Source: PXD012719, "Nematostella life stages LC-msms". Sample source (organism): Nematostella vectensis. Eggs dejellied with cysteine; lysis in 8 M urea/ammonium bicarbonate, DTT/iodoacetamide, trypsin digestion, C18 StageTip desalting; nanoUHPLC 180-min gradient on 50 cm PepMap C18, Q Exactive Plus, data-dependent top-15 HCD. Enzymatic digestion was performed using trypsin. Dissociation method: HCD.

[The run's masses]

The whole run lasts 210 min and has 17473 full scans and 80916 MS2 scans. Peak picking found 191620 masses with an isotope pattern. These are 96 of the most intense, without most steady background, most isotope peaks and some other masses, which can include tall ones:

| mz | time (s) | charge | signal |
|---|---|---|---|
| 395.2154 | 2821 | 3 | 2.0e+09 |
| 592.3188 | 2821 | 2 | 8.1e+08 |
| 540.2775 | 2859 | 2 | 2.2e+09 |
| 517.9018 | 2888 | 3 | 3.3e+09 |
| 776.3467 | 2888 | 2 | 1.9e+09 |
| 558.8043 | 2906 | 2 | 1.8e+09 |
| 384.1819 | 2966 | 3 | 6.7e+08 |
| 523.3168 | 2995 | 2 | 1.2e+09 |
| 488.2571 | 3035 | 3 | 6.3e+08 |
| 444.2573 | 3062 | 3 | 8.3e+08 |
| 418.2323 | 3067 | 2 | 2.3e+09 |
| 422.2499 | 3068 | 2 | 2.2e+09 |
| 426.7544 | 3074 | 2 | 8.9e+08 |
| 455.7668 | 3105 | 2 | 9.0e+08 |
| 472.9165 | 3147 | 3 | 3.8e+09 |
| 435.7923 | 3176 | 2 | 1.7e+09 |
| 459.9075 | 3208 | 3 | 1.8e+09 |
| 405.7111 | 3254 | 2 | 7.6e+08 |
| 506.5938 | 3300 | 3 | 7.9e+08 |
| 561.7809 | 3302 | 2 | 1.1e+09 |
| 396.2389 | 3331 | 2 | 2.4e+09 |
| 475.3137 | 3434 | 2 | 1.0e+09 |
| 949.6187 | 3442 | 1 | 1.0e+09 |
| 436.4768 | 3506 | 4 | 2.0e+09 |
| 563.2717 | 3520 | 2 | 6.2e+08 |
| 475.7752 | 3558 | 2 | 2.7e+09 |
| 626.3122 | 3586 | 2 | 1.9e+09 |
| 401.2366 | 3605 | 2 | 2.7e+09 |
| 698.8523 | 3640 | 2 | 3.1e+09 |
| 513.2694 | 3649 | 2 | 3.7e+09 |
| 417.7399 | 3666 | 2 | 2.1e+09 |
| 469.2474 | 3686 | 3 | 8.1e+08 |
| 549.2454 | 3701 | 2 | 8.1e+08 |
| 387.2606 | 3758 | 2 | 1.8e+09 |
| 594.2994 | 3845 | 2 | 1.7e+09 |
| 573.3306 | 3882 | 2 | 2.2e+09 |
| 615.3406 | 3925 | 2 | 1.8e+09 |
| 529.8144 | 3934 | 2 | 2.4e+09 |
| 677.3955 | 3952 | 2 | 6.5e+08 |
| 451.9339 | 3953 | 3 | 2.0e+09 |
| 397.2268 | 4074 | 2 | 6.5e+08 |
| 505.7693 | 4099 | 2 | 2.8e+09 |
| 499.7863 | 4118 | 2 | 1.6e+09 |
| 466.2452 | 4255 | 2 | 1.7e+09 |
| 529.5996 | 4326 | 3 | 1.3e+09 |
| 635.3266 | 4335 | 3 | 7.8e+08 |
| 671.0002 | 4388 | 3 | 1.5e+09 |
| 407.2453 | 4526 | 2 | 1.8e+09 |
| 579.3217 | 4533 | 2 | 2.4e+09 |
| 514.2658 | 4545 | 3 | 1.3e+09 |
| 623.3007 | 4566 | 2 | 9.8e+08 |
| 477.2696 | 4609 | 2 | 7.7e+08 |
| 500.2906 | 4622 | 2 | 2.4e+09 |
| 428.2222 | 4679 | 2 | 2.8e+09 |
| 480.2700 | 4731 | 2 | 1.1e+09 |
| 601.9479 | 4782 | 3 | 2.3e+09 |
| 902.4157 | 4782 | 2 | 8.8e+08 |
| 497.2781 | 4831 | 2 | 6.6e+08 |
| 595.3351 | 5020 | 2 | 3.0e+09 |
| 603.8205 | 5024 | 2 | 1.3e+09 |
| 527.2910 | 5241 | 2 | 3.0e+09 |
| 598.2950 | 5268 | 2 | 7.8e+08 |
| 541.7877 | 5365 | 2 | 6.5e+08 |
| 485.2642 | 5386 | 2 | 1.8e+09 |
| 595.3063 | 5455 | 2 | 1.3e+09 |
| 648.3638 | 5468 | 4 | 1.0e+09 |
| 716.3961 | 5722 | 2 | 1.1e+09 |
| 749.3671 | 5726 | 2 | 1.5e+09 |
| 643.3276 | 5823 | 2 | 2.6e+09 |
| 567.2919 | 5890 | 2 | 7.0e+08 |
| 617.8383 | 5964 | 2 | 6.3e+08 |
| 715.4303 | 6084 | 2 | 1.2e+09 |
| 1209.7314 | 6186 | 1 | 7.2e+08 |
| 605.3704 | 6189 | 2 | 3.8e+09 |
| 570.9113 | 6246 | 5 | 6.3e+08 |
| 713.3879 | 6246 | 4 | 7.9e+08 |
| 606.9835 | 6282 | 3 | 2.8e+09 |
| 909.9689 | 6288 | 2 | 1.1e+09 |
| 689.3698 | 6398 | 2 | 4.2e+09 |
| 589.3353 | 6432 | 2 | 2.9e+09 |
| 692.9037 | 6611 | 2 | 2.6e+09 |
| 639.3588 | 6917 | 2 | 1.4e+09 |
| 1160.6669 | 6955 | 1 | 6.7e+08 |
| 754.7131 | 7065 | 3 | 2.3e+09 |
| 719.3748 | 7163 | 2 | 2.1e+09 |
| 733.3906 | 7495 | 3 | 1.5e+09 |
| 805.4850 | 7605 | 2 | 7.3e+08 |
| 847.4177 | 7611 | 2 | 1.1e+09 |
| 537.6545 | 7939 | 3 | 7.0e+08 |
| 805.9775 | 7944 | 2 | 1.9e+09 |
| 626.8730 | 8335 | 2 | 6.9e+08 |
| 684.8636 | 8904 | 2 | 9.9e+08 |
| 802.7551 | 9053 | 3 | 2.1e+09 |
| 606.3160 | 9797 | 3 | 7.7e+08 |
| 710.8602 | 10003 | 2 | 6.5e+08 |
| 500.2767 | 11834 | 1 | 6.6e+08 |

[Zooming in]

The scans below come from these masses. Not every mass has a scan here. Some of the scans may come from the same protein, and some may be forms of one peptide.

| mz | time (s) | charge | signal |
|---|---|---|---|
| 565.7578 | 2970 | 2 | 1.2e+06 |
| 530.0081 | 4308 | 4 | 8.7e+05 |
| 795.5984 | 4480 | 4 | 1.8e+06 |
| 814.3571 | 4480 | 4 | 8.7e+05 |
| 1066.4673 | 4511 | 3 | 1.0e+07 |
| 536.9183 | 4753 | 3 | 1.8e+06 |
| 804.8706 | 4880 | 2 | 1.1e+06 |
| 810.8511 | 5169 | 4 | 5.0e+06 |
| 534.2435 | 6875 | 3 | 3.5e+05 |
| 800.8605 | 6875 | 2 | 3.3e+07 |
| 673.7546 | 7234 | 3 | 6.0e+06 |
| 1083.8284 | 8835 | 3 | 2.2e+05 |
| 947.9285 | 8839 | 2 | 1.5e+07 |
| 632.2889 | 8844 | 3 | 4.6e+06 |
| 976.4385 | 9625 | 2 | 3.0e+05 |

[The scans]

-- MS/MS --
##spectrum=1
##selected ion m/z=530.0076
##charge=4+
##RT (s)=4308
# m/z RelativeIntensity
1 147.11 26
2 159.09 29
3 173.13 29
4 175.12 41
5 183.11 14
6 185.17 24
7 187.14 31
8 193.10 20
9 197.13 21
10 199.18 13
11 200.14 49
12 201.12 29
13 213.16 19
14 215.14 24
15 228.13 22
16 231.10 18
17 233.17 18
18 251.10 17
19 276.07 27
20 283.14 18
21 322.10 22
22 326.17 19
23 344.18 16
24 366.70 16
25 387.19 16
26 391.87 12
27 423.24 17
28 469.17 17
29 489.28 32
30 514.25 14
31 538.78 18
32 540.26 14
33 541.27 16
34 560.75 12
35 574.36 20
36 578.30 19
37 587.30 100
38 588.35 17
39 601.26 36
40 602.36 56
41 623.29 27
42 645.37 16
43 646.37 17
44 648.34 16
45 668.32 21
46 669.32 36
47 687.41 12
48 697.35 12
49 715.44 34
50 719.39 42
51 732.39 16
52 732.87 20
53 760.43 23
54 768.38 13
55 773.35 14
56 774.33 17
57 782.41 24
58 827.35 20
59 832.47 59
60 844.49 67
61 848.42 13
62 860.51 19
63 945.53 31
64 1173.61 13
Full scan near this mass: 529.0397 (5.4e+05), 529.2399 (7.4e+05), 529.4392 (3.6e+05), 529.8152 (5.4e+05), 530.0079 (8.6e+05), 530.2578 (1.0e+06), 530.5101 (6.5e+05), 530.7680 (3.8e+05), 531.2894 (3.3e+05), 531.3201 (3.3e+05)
Proposed peptide: (carb)-DYFLAAGYPPDHDKHTVK
Certainty: unlikely, 30%
Other contenders: another sequence or form, likely, 70%
Assigned peaks: {"y1": 147.11, "b2": 322.10, "y10 3+": 391.87, "b3": 469.17, "y9 2+": 538.78, "y10-H2O 2+": 578.30, "y10 2+": 587.30, "y12 2+": 697.35, "y13 2+": 732.87, "y14 2+": 768.38, "y10": 1173.61}

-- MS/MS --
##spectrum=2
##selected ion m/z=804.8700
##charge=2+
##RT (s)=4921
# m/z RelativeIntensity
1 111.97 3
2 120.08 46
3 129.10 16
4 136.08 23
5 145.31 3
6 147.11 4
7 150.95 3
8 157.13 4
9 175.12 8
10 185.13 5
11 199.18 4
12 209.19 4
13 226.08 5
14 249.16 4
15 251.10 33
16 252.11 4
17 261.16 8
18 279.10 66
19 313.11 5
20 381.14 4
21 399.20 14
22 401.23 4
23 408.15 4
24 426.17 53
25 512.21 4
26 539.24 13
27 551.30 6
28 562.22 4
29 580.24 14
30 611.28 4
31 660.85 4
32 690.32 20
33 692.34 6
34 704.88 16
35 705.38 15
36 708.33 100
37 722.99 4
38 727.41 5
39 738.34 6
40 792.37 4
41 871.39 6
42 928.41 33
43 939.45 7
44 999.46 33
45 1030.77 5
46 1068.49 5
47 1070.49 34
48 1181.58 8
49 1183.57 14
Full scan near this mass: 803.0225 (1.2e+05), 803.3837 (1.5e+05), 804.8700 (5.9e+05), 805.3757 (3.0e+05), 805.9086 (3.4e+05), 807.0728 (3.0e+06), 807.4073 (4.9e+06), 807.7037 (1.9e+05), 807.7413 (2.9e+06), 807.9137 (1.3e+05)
Proposed peptide: DYFLAAGYPPDHDK
Certainty: confident, 99%
Assigned peaks: {"imm. F": 120.08, "y1-H2O": 129.10, "imm. Y": 136.08, "y1": 147.11, "internal LA-CO": 157.13, "internal LA": 185.13, "a2": 251.10, "internal FL": 261.16, "b2": 279.10, "y3": 399.20, "b3-H2O": 408.15, "b3": 426.17, "b4": 539.24, "y5": 611.28, "y6-H2O": 690.32, "y6": 708.33, "b7": 738.34, "y7": 871.39, "y8": 928.41, "y9": 999.46, "y10": 1070.49, "y11": 1183.57}

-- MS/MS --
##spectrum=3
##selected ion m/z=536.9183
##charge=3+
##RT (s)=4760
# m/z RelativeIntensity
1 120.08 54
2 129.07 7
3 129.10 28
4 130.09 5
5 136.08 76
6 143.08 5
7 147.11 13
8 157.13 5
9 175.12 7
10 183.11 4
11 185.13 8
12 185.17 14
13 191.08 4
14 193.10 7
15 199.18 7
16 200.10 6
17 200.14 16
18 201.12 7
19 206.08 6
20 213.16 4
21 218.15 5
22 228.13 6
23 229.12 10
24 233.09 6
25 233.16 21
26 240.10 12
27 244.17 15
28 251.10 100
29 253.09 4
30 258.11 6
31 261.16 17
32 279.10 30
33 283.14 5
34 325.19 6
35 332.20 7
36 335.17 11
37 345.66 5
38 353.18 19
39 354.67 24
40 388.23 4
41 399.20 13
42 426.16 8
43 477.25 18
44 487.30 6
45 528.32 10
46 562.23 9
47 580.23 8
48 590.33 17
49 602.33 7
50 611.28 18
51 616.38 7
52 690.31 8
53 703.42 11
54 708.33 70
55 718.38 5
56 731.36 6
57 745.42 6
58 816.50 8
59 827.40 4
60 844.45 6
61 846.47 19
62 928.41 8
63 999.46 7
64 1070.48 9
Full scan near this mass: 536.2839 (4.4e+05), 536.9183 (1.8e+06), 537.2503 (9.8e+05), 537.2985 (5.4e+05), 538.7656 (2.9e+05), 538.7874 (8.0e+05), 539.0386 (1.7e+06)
The same neutral mass as scan 2, at another charge, but 3 min earlier. The peaks in common include that scan's b3, y1, y3, y5, y6, y8, y9 and y10.
Proposed peptide: DYFLAAGYPPDHDK
Certainty: confident, 99%
Assigned peaks: {"imm. F": 120.08, "internal AG": 129.07, "y1-H2O": 129.10, "y1-NH3": 130.09, "imm. Y": 136.08, "internal AA": 143.08, "y1": 147.11, "internal LA-CO": 157.13, "internal LA": 185.13, "y3 2+": 200.10, "internal FL-CO": 233.16, "a2": 251.10, "internal DH": 253.09, "internal FL": 261.16, "b2": 279.10, "internal FLA": 332.20, "y6-H2O 2+": 345.66, "y6 2+": 354.67, "y3": 399.20, "b3": 426.16, "internal PPDHD": 562.23, "y5": 611.28, "y6-H2O": 690.31, "y6": 708.33, "y8": 928.41, "y9": 999.46, "y10": 1070.48}

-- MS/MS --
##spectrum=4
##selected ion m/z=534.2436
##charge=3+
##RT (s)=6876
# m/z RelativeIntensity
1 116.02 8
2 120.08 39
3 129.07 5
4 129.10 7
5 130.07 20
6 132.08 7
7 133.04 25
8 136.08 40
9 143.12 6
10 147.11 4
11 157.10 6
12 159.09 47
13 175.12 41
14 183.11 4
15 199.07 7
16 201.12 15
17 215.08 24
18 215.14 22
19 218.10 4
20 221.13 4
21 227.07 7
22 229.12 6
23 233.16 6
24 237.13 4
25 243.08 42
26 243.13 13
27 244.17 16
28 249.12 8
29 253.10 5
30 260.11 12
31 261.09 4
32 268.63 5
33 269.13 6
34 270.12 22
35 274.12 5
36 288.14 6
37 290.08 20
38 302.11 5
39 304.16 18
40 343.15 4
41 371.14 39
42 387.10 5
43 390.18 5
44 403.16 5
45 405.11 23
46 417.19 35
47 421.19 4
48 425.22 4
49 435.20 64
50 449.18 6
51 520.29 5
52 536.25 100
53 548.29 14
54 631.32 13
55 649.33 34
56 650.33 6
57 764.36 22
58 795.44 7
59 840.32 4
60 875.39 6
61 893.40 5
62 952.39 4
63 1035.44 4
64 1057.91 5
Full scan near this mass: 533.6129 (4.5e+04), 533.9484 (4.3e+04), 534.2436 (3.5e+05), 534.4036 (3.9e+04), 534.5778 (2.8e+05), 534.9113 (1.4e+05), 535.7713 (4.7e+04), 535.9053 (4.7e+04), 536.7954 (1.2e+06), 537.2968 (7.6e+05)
Proposed peptide: WTFLC(cam)EDLTMER
Certainty: confident, 99%
Assigned peaks: {"imm. F": 120.08, "imm. C(cam)": 133.04, "imm. W": 159.09, "y1": 175.12, "internal DL-CO": 201.12, "internal LT": 215.14, "y3 2+": 218.10, "internal TF-CO": 221.13, "internal DL": 229.12, "internal ME-H2O": 243.08, "internal TF": 249.12, "internal ME": 261.09, "y4 2+": 268.63, "b2-H2O": 270.12, "internal LC(cam)": 274.12, "b2": 288.14, "internal C(cam)E": 290.08, "y2": 304.16, "internal C(cam)ED-H2O": 387.10, "internal LC(cam)E": 403.16, "internal C(cam)ED": 405.11, "b3-H2O": 417.19, "internal FLC(cam)": 421.19, "b3": 435.20, "a4": 520.29, "y4": 536.25, "b4": 548.29, "y5-H2O": 631.32, "y5": 649.33, "y6": 764.36, "y7-H2O": 875.39, "y7": 893.40, "b7": 952.39}

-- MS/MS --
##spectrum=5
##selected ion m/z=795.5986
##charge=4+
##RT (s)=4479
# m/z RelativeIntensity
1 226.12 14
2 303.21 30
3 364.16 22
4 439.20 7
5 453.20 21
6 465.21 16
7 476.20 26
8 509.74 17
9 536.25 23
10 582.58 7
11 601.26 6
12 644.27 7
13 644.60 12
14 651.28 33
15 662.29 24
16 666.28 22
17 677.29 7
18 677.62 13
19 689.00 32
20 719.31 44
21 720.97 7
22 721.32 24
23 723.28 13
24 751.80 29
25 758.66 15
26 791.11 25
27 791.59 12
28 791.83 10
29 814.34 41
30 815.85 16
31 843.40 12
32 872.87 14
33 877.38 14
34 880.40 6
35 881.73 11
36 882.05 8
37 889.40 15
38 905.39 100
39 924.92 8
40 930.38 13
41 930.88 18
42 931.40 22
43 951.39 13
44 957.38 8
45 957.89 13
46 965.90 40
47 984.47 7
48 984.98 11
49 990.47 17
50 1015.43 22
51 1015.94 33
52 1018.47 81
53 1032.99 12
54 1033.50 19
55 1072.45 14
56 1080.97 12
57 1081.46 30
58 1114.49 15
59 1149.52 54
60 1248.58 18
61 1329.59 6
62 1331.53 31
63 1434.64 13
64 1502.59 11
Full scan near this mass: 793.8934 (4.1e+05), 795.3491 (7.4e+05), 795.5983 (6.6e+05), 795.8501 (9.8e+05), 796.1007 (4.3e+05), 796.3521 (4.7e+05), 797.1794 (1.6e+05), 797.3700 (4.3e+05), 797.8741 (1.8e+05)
Proposed peptide: RFENDGWLMVADN(-nh3)KGNPDGEHYDATC(cam)GK
Certainty: possible, 60%
Other contenders: RFENDGWLMVADNKGN(-nh3)PDGEHYDATC(cam)GK, unlikely, 10%; another sequence or form, unlikely, 30%
Localization is not certain.
Assigned peaks under the best match: {"internal N(-nh3)K": 226.12, "y3": 364.16, "b7 2+": 453.20, "y4": 465.21, "y8 2+": 476.20, "b8 2+": 509.74, "y5": 536.25, "y16 3+": 582.58, "b5-H2O": 644.27, "y18 3+": 644.60, "y6": 651.28, "b5": 662.29, "y12-H2O 2+": 666.28, "y19 3+": 677.62, "b6": 719.31, "y20 3+": 721.32, "y13-H2O 2+": 723.28, "y14-H2O 2+": 751.80, "y7": 814.34, "y15-H2O 2+": 815.85, "b23 3+": 882.05, "b7": 905.39, "y17 2+": 930.88, "y8": 951.39, "y18-H2O 2+": 957.38, "y18-NH3 2+": 957.89, "a8": 990.47, "y19 2+": 1015.94, "b8": 1018.47, "y20-H2O 2+": 1072.45, "y20 2+": 1081.46, "b9": 1149.52, "b10": 1248.58, "y12-H2O": 1331.53, "b12": 1434.64, "y14-H2O": 1502.59}

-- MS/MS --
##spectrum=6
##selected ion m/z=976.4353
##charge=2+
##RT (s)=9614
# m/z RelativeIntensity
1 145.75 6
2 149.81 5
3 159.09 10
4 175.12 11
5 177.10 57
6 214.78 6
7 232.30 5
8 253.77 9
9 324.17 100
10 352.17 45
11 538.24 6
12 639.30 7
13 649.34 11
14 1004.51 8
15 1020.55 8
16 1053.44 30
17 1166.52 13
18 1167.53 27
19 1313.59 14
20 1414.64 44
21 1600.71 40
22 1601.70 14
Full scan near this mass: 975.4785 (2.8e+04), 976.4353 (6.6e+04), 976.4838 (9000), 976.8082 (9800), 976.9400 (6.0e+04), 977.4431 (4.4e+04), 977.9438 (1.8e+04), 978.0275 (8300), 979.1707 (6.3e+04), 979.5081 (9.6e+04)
Relative to scan 4, the neutral mass is about 351.15 Da heavier. The peaks in common include that scan's y1 and y5. Shifted by that mass: that scan's b2 to 639.30 (b4 here).
Proposed peptide: (cam)-FFWTFLC(cam)EDLTMER
Certainty: likely, 70%
Other contenders: another sequence or form, unlikely, 30%
Assigned peaks: {"imm. W": 159.09, "y1": 175.12, "a1": 177.10, "a2": 324.17, "b2": 352.17, "b3": 538.24, "b4": 639.30, "y5": 649.34, "y8": 1053.44, "y9": 1166.52, "y10": 1313.59, "y11": 1414.64, "y12": 1600.71}

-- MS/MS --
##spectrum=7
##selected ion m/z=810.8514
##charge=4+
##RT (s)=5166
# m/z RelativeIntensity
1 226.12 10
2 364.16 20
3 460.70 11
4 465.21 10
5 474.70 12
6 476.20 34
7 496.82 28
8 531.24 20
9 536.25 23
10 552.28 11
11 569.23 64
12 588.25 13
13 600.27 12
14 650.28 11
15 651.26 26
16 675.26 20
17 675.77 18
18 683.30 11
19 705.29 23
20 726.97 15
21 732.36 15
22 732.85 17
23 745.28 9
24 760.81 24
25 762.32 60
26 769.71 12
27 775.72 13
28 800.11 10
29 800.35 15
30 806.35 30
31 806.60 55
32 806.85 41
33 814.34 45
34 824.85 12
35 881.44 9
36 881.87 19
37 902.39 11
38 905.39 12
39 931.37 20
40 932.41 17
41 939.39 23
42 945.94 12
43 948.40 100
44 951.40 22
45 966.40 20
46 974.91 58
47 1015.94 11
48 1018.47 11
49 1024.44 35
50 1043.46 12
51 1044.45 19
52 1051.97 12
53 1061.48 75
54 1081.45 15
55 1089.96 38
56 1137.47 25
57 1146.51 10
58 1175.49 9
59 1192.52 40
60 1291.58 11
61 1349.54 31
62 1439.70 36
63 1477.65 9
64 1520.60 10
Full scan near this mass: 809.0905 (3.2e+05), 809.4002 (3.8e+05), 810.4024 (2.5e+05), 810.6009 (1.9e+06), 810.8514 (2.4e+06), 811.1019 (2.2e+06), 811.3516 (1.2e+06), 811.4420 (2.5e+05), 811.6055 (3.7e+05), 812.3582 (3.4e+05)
Proposed peptide: (fo)-RFENDGW(ox)LMVADNKGNPDGEHYDATC(cam)GK
Certainty: likely, 70%
Other contenders: (fo)-RFENDGWLM(ox)VADNKGNPDGEHYDATC(cam)GK, unlikely, 10%; another sequence or form, unlikely, 20%
Localization is not certain.
Assigned peaks under the best match: {"y3": 364.16, "y4": 465.21, "y8 2+": 476.20, "y5": 536.25, "y10 2+": 569.23, "y16 3+": 588.25, "y18 3+": 650.28, "y12 2+": 675.26, "y19 3+": 683.30, "y20 3+": 726.97, "y14 2+": 760.81, "precursor-H2O 4+": 806.35, "precursor-NH3 4+": 806.60, "precursor-NH3 4+ M+1": 806.85, "y7": 814.34, "y15 2+": 824.85, "y16 2+": 881.87, "b23 3+": 902.39, "b7-H2O": 931.37, "y17 2+": 939.39, "y8": 951.40, "y18-NH3 2+": 966.40, "y18 2+": 974.91, "y19-NH3 2+": 1015.94, "y19 2+": 1024.44, "b18-H2O 2+": 1043.46, "b8-H2O": 1044.45, "y20-NH3 2+": 1081.45, "y20 2+": 1089.96, "y10": 1137.47, "y21 2+": 1146.51, "b9-H2O": 1175.49, "y12": 1349.54, "y14": 1520.60}

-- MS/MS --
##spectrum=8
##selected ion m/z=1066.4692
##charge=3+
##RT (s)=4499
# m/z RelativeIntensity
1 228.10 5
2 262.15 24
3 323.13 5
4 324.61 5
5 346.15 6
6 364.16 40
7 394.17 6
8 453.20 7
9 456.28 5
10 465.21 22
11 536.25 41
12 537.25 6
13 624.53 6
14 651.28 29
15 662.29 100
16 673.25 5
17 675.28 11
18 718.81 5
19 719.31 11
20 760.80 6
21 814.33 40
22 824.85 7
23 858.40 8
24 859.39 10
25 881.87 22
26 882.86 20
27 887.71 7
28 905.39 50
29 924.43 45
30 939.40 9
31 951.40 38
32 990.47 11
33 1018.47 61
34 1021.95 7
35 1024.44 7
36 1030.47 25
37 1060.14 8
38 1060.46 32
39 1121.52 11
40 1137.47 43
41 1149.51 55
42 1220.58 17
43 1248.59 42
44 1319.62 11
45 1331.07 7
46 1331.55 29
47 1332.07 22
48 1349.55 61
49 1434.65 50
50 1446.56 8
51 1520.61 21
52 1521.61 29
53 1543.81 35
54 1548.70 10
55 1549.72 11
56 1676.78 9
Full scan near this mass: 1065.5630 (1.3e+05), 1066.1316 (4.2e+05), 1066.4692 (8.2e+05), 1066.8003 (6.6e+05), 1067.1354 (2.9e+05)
Proposed peptide: RFENDGWLMVADNKGNPDGEHYDATC(cam)GK isolated at M+1
Certainty: confident, 99%
Assigned peaks: {"b5-NH3 2+": 323.13, "y3": 364.16, "b7 2+": 453.20, "y4": 465.21, "y5": 536.25, "y6": 651.28, "b5": 662.29, "y12 2+": 675.28, "b6": 719.31, "y14 2+": 760.80, "y7": 814.33, "y15 2+": 824.85, "b15-H2O 2+": 858.40, "y16 2+": 881.87, "b7": 905.39, "b16 2+": 924.43, "y17 2+": 939.40, "y8": 951.40, "b8": 1018.47, "b18-NH3 2+": 1021.95, "y19 2+": 1024.44, "b18 2+": 1030.47, "precursor-H2O 3+": 1060.14, "precursor-NH3 3+": 1060.46, "a9": 1121.52, "y10": 1137.47, "b9": 1149.51, "b10": 1248.59, "b11": 1319.62, "b23 2+": 1331.07, "y12": 1349.55, "b12": 1434.65, "y13-NH3": 1446.56, "y14": 1520.61, "y14 M+1": 1521.61, "b13": 1548.70, "b13 M+1": 1549.72, "b14": 1676.78}

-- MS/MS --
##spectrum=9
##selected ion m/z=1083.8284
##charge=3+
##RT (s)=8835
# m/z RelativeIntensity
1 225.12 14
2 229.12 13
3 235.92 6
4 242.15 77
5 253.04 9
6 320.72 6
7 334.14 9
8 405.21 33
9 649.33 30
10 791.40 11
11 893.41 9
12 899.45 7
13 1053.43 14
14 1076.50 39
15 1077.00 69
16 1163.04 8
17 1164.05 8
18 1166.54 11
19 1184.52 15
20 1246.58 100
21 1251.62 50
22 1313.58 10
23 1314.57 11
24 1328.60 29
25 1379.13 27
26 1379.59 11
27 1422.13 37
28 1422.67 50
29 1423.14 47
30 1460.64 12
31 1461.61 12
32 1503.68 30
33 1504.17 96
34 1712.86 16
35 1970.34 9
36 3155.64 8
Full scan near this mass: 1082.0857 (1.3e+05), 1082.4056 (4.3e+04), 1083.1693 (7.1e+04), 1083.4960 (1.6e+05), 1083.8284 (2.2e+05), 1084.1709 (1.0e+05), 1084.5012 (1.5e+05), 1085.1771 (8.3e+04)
Proposed peptide: LQYSTYPAGDTRFFWTFLC(cam)EDLTMER isolated at M+2
Certainty: probable, 90%
Assigned peaks: {"b2-NH3": 225.12, "internal DL": 229.12, "b2": 242.15, "b3": 405.21, "y5": 649.33, "y7": 893.41, "y8": 1053.43, "y16 2+": 1076.50, "y16 2+ M+1": 1077.00, "y9": 1166.54, "y20 2+": 1246.58, "y10": 1313.58, "y23 2+": 1422.13, "y24 2+": 1503.68, "y24 2+ M+1": 1504.17}

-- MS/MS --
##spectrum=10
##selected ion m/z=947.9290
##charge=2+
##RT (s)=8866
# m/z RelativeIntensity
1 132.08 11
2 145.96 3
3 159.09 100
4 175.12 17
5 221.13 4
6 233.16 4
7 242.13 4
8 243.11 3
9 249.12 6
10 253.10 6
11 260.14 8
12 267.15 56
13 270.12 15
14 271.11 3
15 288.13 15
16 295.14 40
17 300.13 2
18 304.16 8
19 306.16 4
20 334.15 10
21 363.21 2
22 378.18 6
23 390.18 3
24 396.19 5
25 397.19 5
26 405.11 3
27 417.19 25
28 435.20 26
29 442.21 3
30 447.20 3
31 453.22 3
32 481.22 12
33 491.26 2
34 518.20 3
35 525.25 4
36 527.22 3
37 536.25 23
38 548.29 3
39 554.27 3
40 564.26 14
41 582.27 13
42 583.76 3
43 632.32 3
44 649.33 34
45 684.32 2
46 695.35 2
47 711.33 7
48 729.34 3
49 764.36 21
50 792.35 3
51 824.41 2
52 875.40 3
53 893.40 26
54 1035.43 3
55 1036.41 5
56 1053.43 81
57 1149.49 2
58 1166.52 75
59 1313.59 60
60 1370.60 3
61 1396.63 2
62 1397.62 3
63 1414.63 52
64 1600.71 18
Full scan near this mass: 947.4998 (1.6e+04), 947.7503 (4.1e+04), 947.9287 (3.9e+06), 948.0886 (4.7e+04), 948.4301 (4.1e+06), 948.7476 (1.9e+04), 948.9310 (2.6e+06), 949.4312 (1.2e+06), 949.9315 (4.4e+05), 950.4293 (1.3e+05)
Compared with scan 4, the neutral mass is about 294.13 Da heavier. Shared peaks include scan 4's y1, y2, y4, y5, y6 and y7. Moved by the same mass: that scan's b2 to 582.27 (b4 here), b3 to 729.34 (b5 here).
Proposed peptide: FFWTFLC(cam)EDLTMER
Certainty: confident, 99%
Assigned peaks: {"imm. W": 159.09, "y1": 175.12, "internal TF-CO": 221.13, "internal TF": 249.12, "internal WT-CO": 260.14, "a2": 267.15, "internal WT-H2O": 270.12, "internal WT": 288.13, "b2": 295.14, "y2": 304.16, "internal FW-CO": 306.16, "internal FW": 334.15, "internal C(cam)ED": 405.11, "y3-H2O": 417.19, "y3": 435.20, "y7 2+": 447.20, "b3": 481.22, "y8 2+": 527.22, "y4": 536.25, "internal WTFL": 548.29, "a4": 554.27, "b4-H2O": 564.26, "b4": 582.27, "y9 2+": 583.76, "y5": 649.33, "b5-H2O": 711.33, "b5": 729.34, "y6": 764.36, "y12-NH3 2+": 792.35, "b6-H2O": 824.41, "y7-H2O": 875.40, "y7": 893.40, "y8-H2O": 1035.43, "y8-NH3": 1036.41, "y8": 1053.43, "y9-NH3": 1149.49, "y9": 1166.52, "y10": 1313.59, "y11-H2O": 1396.63, "y11-NH3": 1397.62, "y11": 1414.63, "y12": 1600.71}

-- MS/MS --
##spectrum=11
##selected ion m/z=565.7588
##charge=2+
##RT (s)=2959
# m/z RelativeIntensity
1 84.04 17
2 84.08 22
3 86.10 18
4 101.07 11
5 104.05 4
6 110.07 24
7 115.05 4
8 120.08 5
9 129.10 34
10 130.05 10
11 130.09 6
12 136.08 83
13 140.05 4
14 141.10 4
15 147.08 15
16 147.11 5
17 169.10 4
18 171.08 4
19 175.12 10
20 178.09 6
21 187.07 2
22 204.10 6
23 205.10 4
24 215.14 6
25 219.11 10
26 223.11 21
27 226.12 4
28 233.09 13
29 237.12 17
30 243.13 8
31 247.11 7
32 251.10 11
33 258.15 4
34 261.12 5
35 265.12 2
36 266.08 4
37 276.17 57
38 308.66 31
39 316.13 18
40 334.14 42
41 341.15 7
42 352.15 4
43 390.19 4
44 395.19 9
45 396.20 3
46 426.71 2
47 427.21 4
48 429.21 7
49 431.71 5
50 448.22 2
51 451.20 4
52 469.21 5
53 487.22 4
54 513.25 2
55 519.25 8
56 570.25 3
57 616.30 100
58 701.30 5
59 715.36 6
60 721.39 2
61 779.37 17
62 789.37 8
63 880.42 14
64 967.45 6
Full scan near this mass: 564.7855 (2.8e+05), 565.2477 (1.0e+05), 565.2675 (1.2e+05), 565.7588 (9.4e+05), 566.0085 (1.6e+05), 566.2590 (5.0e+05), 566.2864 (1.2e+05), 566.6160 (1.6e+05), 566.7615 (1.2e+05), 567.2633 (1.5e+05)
Proposed peptide: YSTYPAGDTR
Certainty: confident, 99%
Assigned peaks: {"imm. Y": 136.08, "internal PA-CO": 141.10, "internal PA": 169.10, "y1": 175.12, "a2": 223.11, "internal PAG": 226.12, "b2-H2O": 233.09, "internal TY-CO": 237.12, "internal TY-H2O": 247.11, "b2": 251.10, "internal TY": 265.12, "y2": 276.17, "y6 2+": 308.66, "b3-H2O": 334.14, "internal PAGD": 341.15, "b3": 352.15, "y7 2+": 390.19, "y8-H2O 2+": 431.71, "y4": 448.22, "y5": 519.25, "y6": 616.30, "y7": 779.37, "y8": 880.42, "y9": 967.45}

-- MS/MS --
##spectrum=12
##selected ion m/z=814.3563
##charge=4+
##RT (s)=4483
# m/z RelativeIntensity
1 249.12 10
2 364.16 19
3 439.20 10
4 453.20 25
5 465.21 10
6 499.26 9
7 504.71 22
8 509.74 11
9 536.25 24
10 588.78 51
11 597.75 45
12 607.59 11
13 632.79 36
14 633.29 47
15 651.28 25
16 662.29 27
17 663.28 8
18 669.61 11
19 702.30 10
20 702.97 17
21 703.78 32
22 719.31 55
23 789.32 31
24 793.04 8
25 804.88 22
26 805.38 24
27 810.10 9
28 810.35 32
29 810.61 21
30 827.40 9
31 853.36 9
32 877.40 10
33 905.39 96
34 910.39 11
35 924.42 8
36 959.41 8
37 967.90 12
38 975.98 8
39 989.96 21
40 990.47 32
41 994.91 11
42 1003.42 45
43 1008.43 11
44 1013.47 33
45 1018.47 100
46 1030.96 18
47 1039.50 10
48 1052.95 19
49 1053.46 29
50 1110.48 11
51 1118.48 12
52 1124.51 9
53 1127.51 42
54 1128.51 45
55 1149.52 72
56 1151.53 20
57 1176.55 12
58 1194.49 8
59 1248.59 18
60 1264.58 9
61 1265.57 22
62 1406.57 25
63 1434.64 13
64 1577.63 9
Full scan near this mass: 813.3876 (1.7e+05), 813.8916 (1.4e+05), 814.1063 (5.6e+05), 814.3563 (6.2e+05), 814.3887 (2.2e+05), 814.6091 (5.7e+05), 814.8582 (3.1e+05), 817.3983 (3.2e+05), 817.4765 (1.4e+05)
Proposed peptide: RFENDGWLMVADNK(cm)GNPDGEHYDATC(cam)GK
Certainty: unlikely, 25%
Other contenders: another sequence or form, likely, 75%
Assigned peaks: {"y3": 364.16, "b7 2+": 453.20, "y4": 465.21, "b8 2+": 509.74, "y5": 536.25, "y16 3+": 607.59, "y6": 651.28, "b5": 662.29, "y18 3+": 669.61, "b6": 719.31, "precursor-NH3 4+": 810.10, "precursor-NH3 4+ M+1": 810.35, "precursor-NH3 4+ M+2": 810.61, "a7": 877.40, "b7": 905.39, "y18-H2O 2+": 994.91, "b8": 1018.47, "y19 2+": 1053.46, "b9": 1149.52, "b10": 1248.59, "b12": 1434.64}

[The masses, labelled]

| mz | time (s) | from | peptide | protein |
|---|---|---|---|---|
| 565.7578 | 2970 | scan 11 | YSTYPAGDTR | Uncharacterized protein (A7S5T2) |
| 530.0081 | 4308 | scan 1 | (carb)-DYFLAAGYPPDHDKHTVK (only a guess) | Uncharacterized protein (A7S5T2), if the peptide is right |
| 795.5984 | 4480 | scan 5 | RFENDGWLMVADN(-nh3)KGNPDGEHYDATC(cam)GK (uncertain) | Uncharacterized protein (A7S5T2), if the peptide is right |
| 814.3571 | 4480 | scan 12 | RFENDGWLMVADNK(cm)GNPDGEHYDATC(cam)GK (only a guess) | Uncharacterized protein (A7S5T2), if the peptide is right |
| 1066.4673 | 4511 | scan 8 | RFENDGWLMVADNKGNPDGEHYDATC(cam)GK isolated at M+1 | Uncharacterized protein (A7S5T2) |
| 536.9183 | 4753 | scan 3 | DYFLAAGYPPDHDK | Uncharacterized protein (A7S5T2) |
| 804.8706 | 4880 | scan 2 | DYFLAAGYPPDHDK | Uncharacterized protein (A7S5T2) |
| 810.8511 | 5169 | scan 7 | (fo)-RFENDGW(ox)LMVADNKGNPDGEHYDATC(cam)GK (uncertain) | Uncharacterized protein (A7S5T2), if the peptide is right |
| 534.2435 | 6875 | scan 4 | WTFLC(cam)EDLTMER | Uncharacterized protein (A7S5T2) |
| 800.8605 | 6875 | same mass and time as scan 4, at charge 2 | WTFLC(cam)EDLTMER | Uncharacterized protein (A7S5T2) |
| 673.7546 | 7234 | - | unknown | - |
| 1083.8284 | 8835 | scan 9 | LQYSTYPAGDTRFFWTFLC(cam)EDLTMER isolated at M+2 | Uncharacterized protein (A7S5T2) |
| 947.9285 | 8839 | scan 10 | FFWTFLC(cam)EDLTMER | Uncharacterized protein (A7S5T2) |
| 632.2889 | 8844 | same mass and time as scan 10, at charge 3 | FFWTFLC(cam)EDLTMER | Uncharacterized protein (A7S5T2) |
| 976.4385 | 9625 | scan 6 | (cam)-FFWTFLC(cam)EDLTMER (uncertain) | Uncharacterized protein (A7S5T2), if the peptide is right |

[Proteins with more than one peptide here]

- Scans 2, 3, 4, 8, 9, 10 and 11: 6 peptides of Uncharacterized protein (NEMVEDRAFT_v1g243058, A7S5T2). These scans cover residues 96-109, 114-139 and 146-173 of its 329 residues. Scans 1, 5, 6, 7 and 12 may belong here too.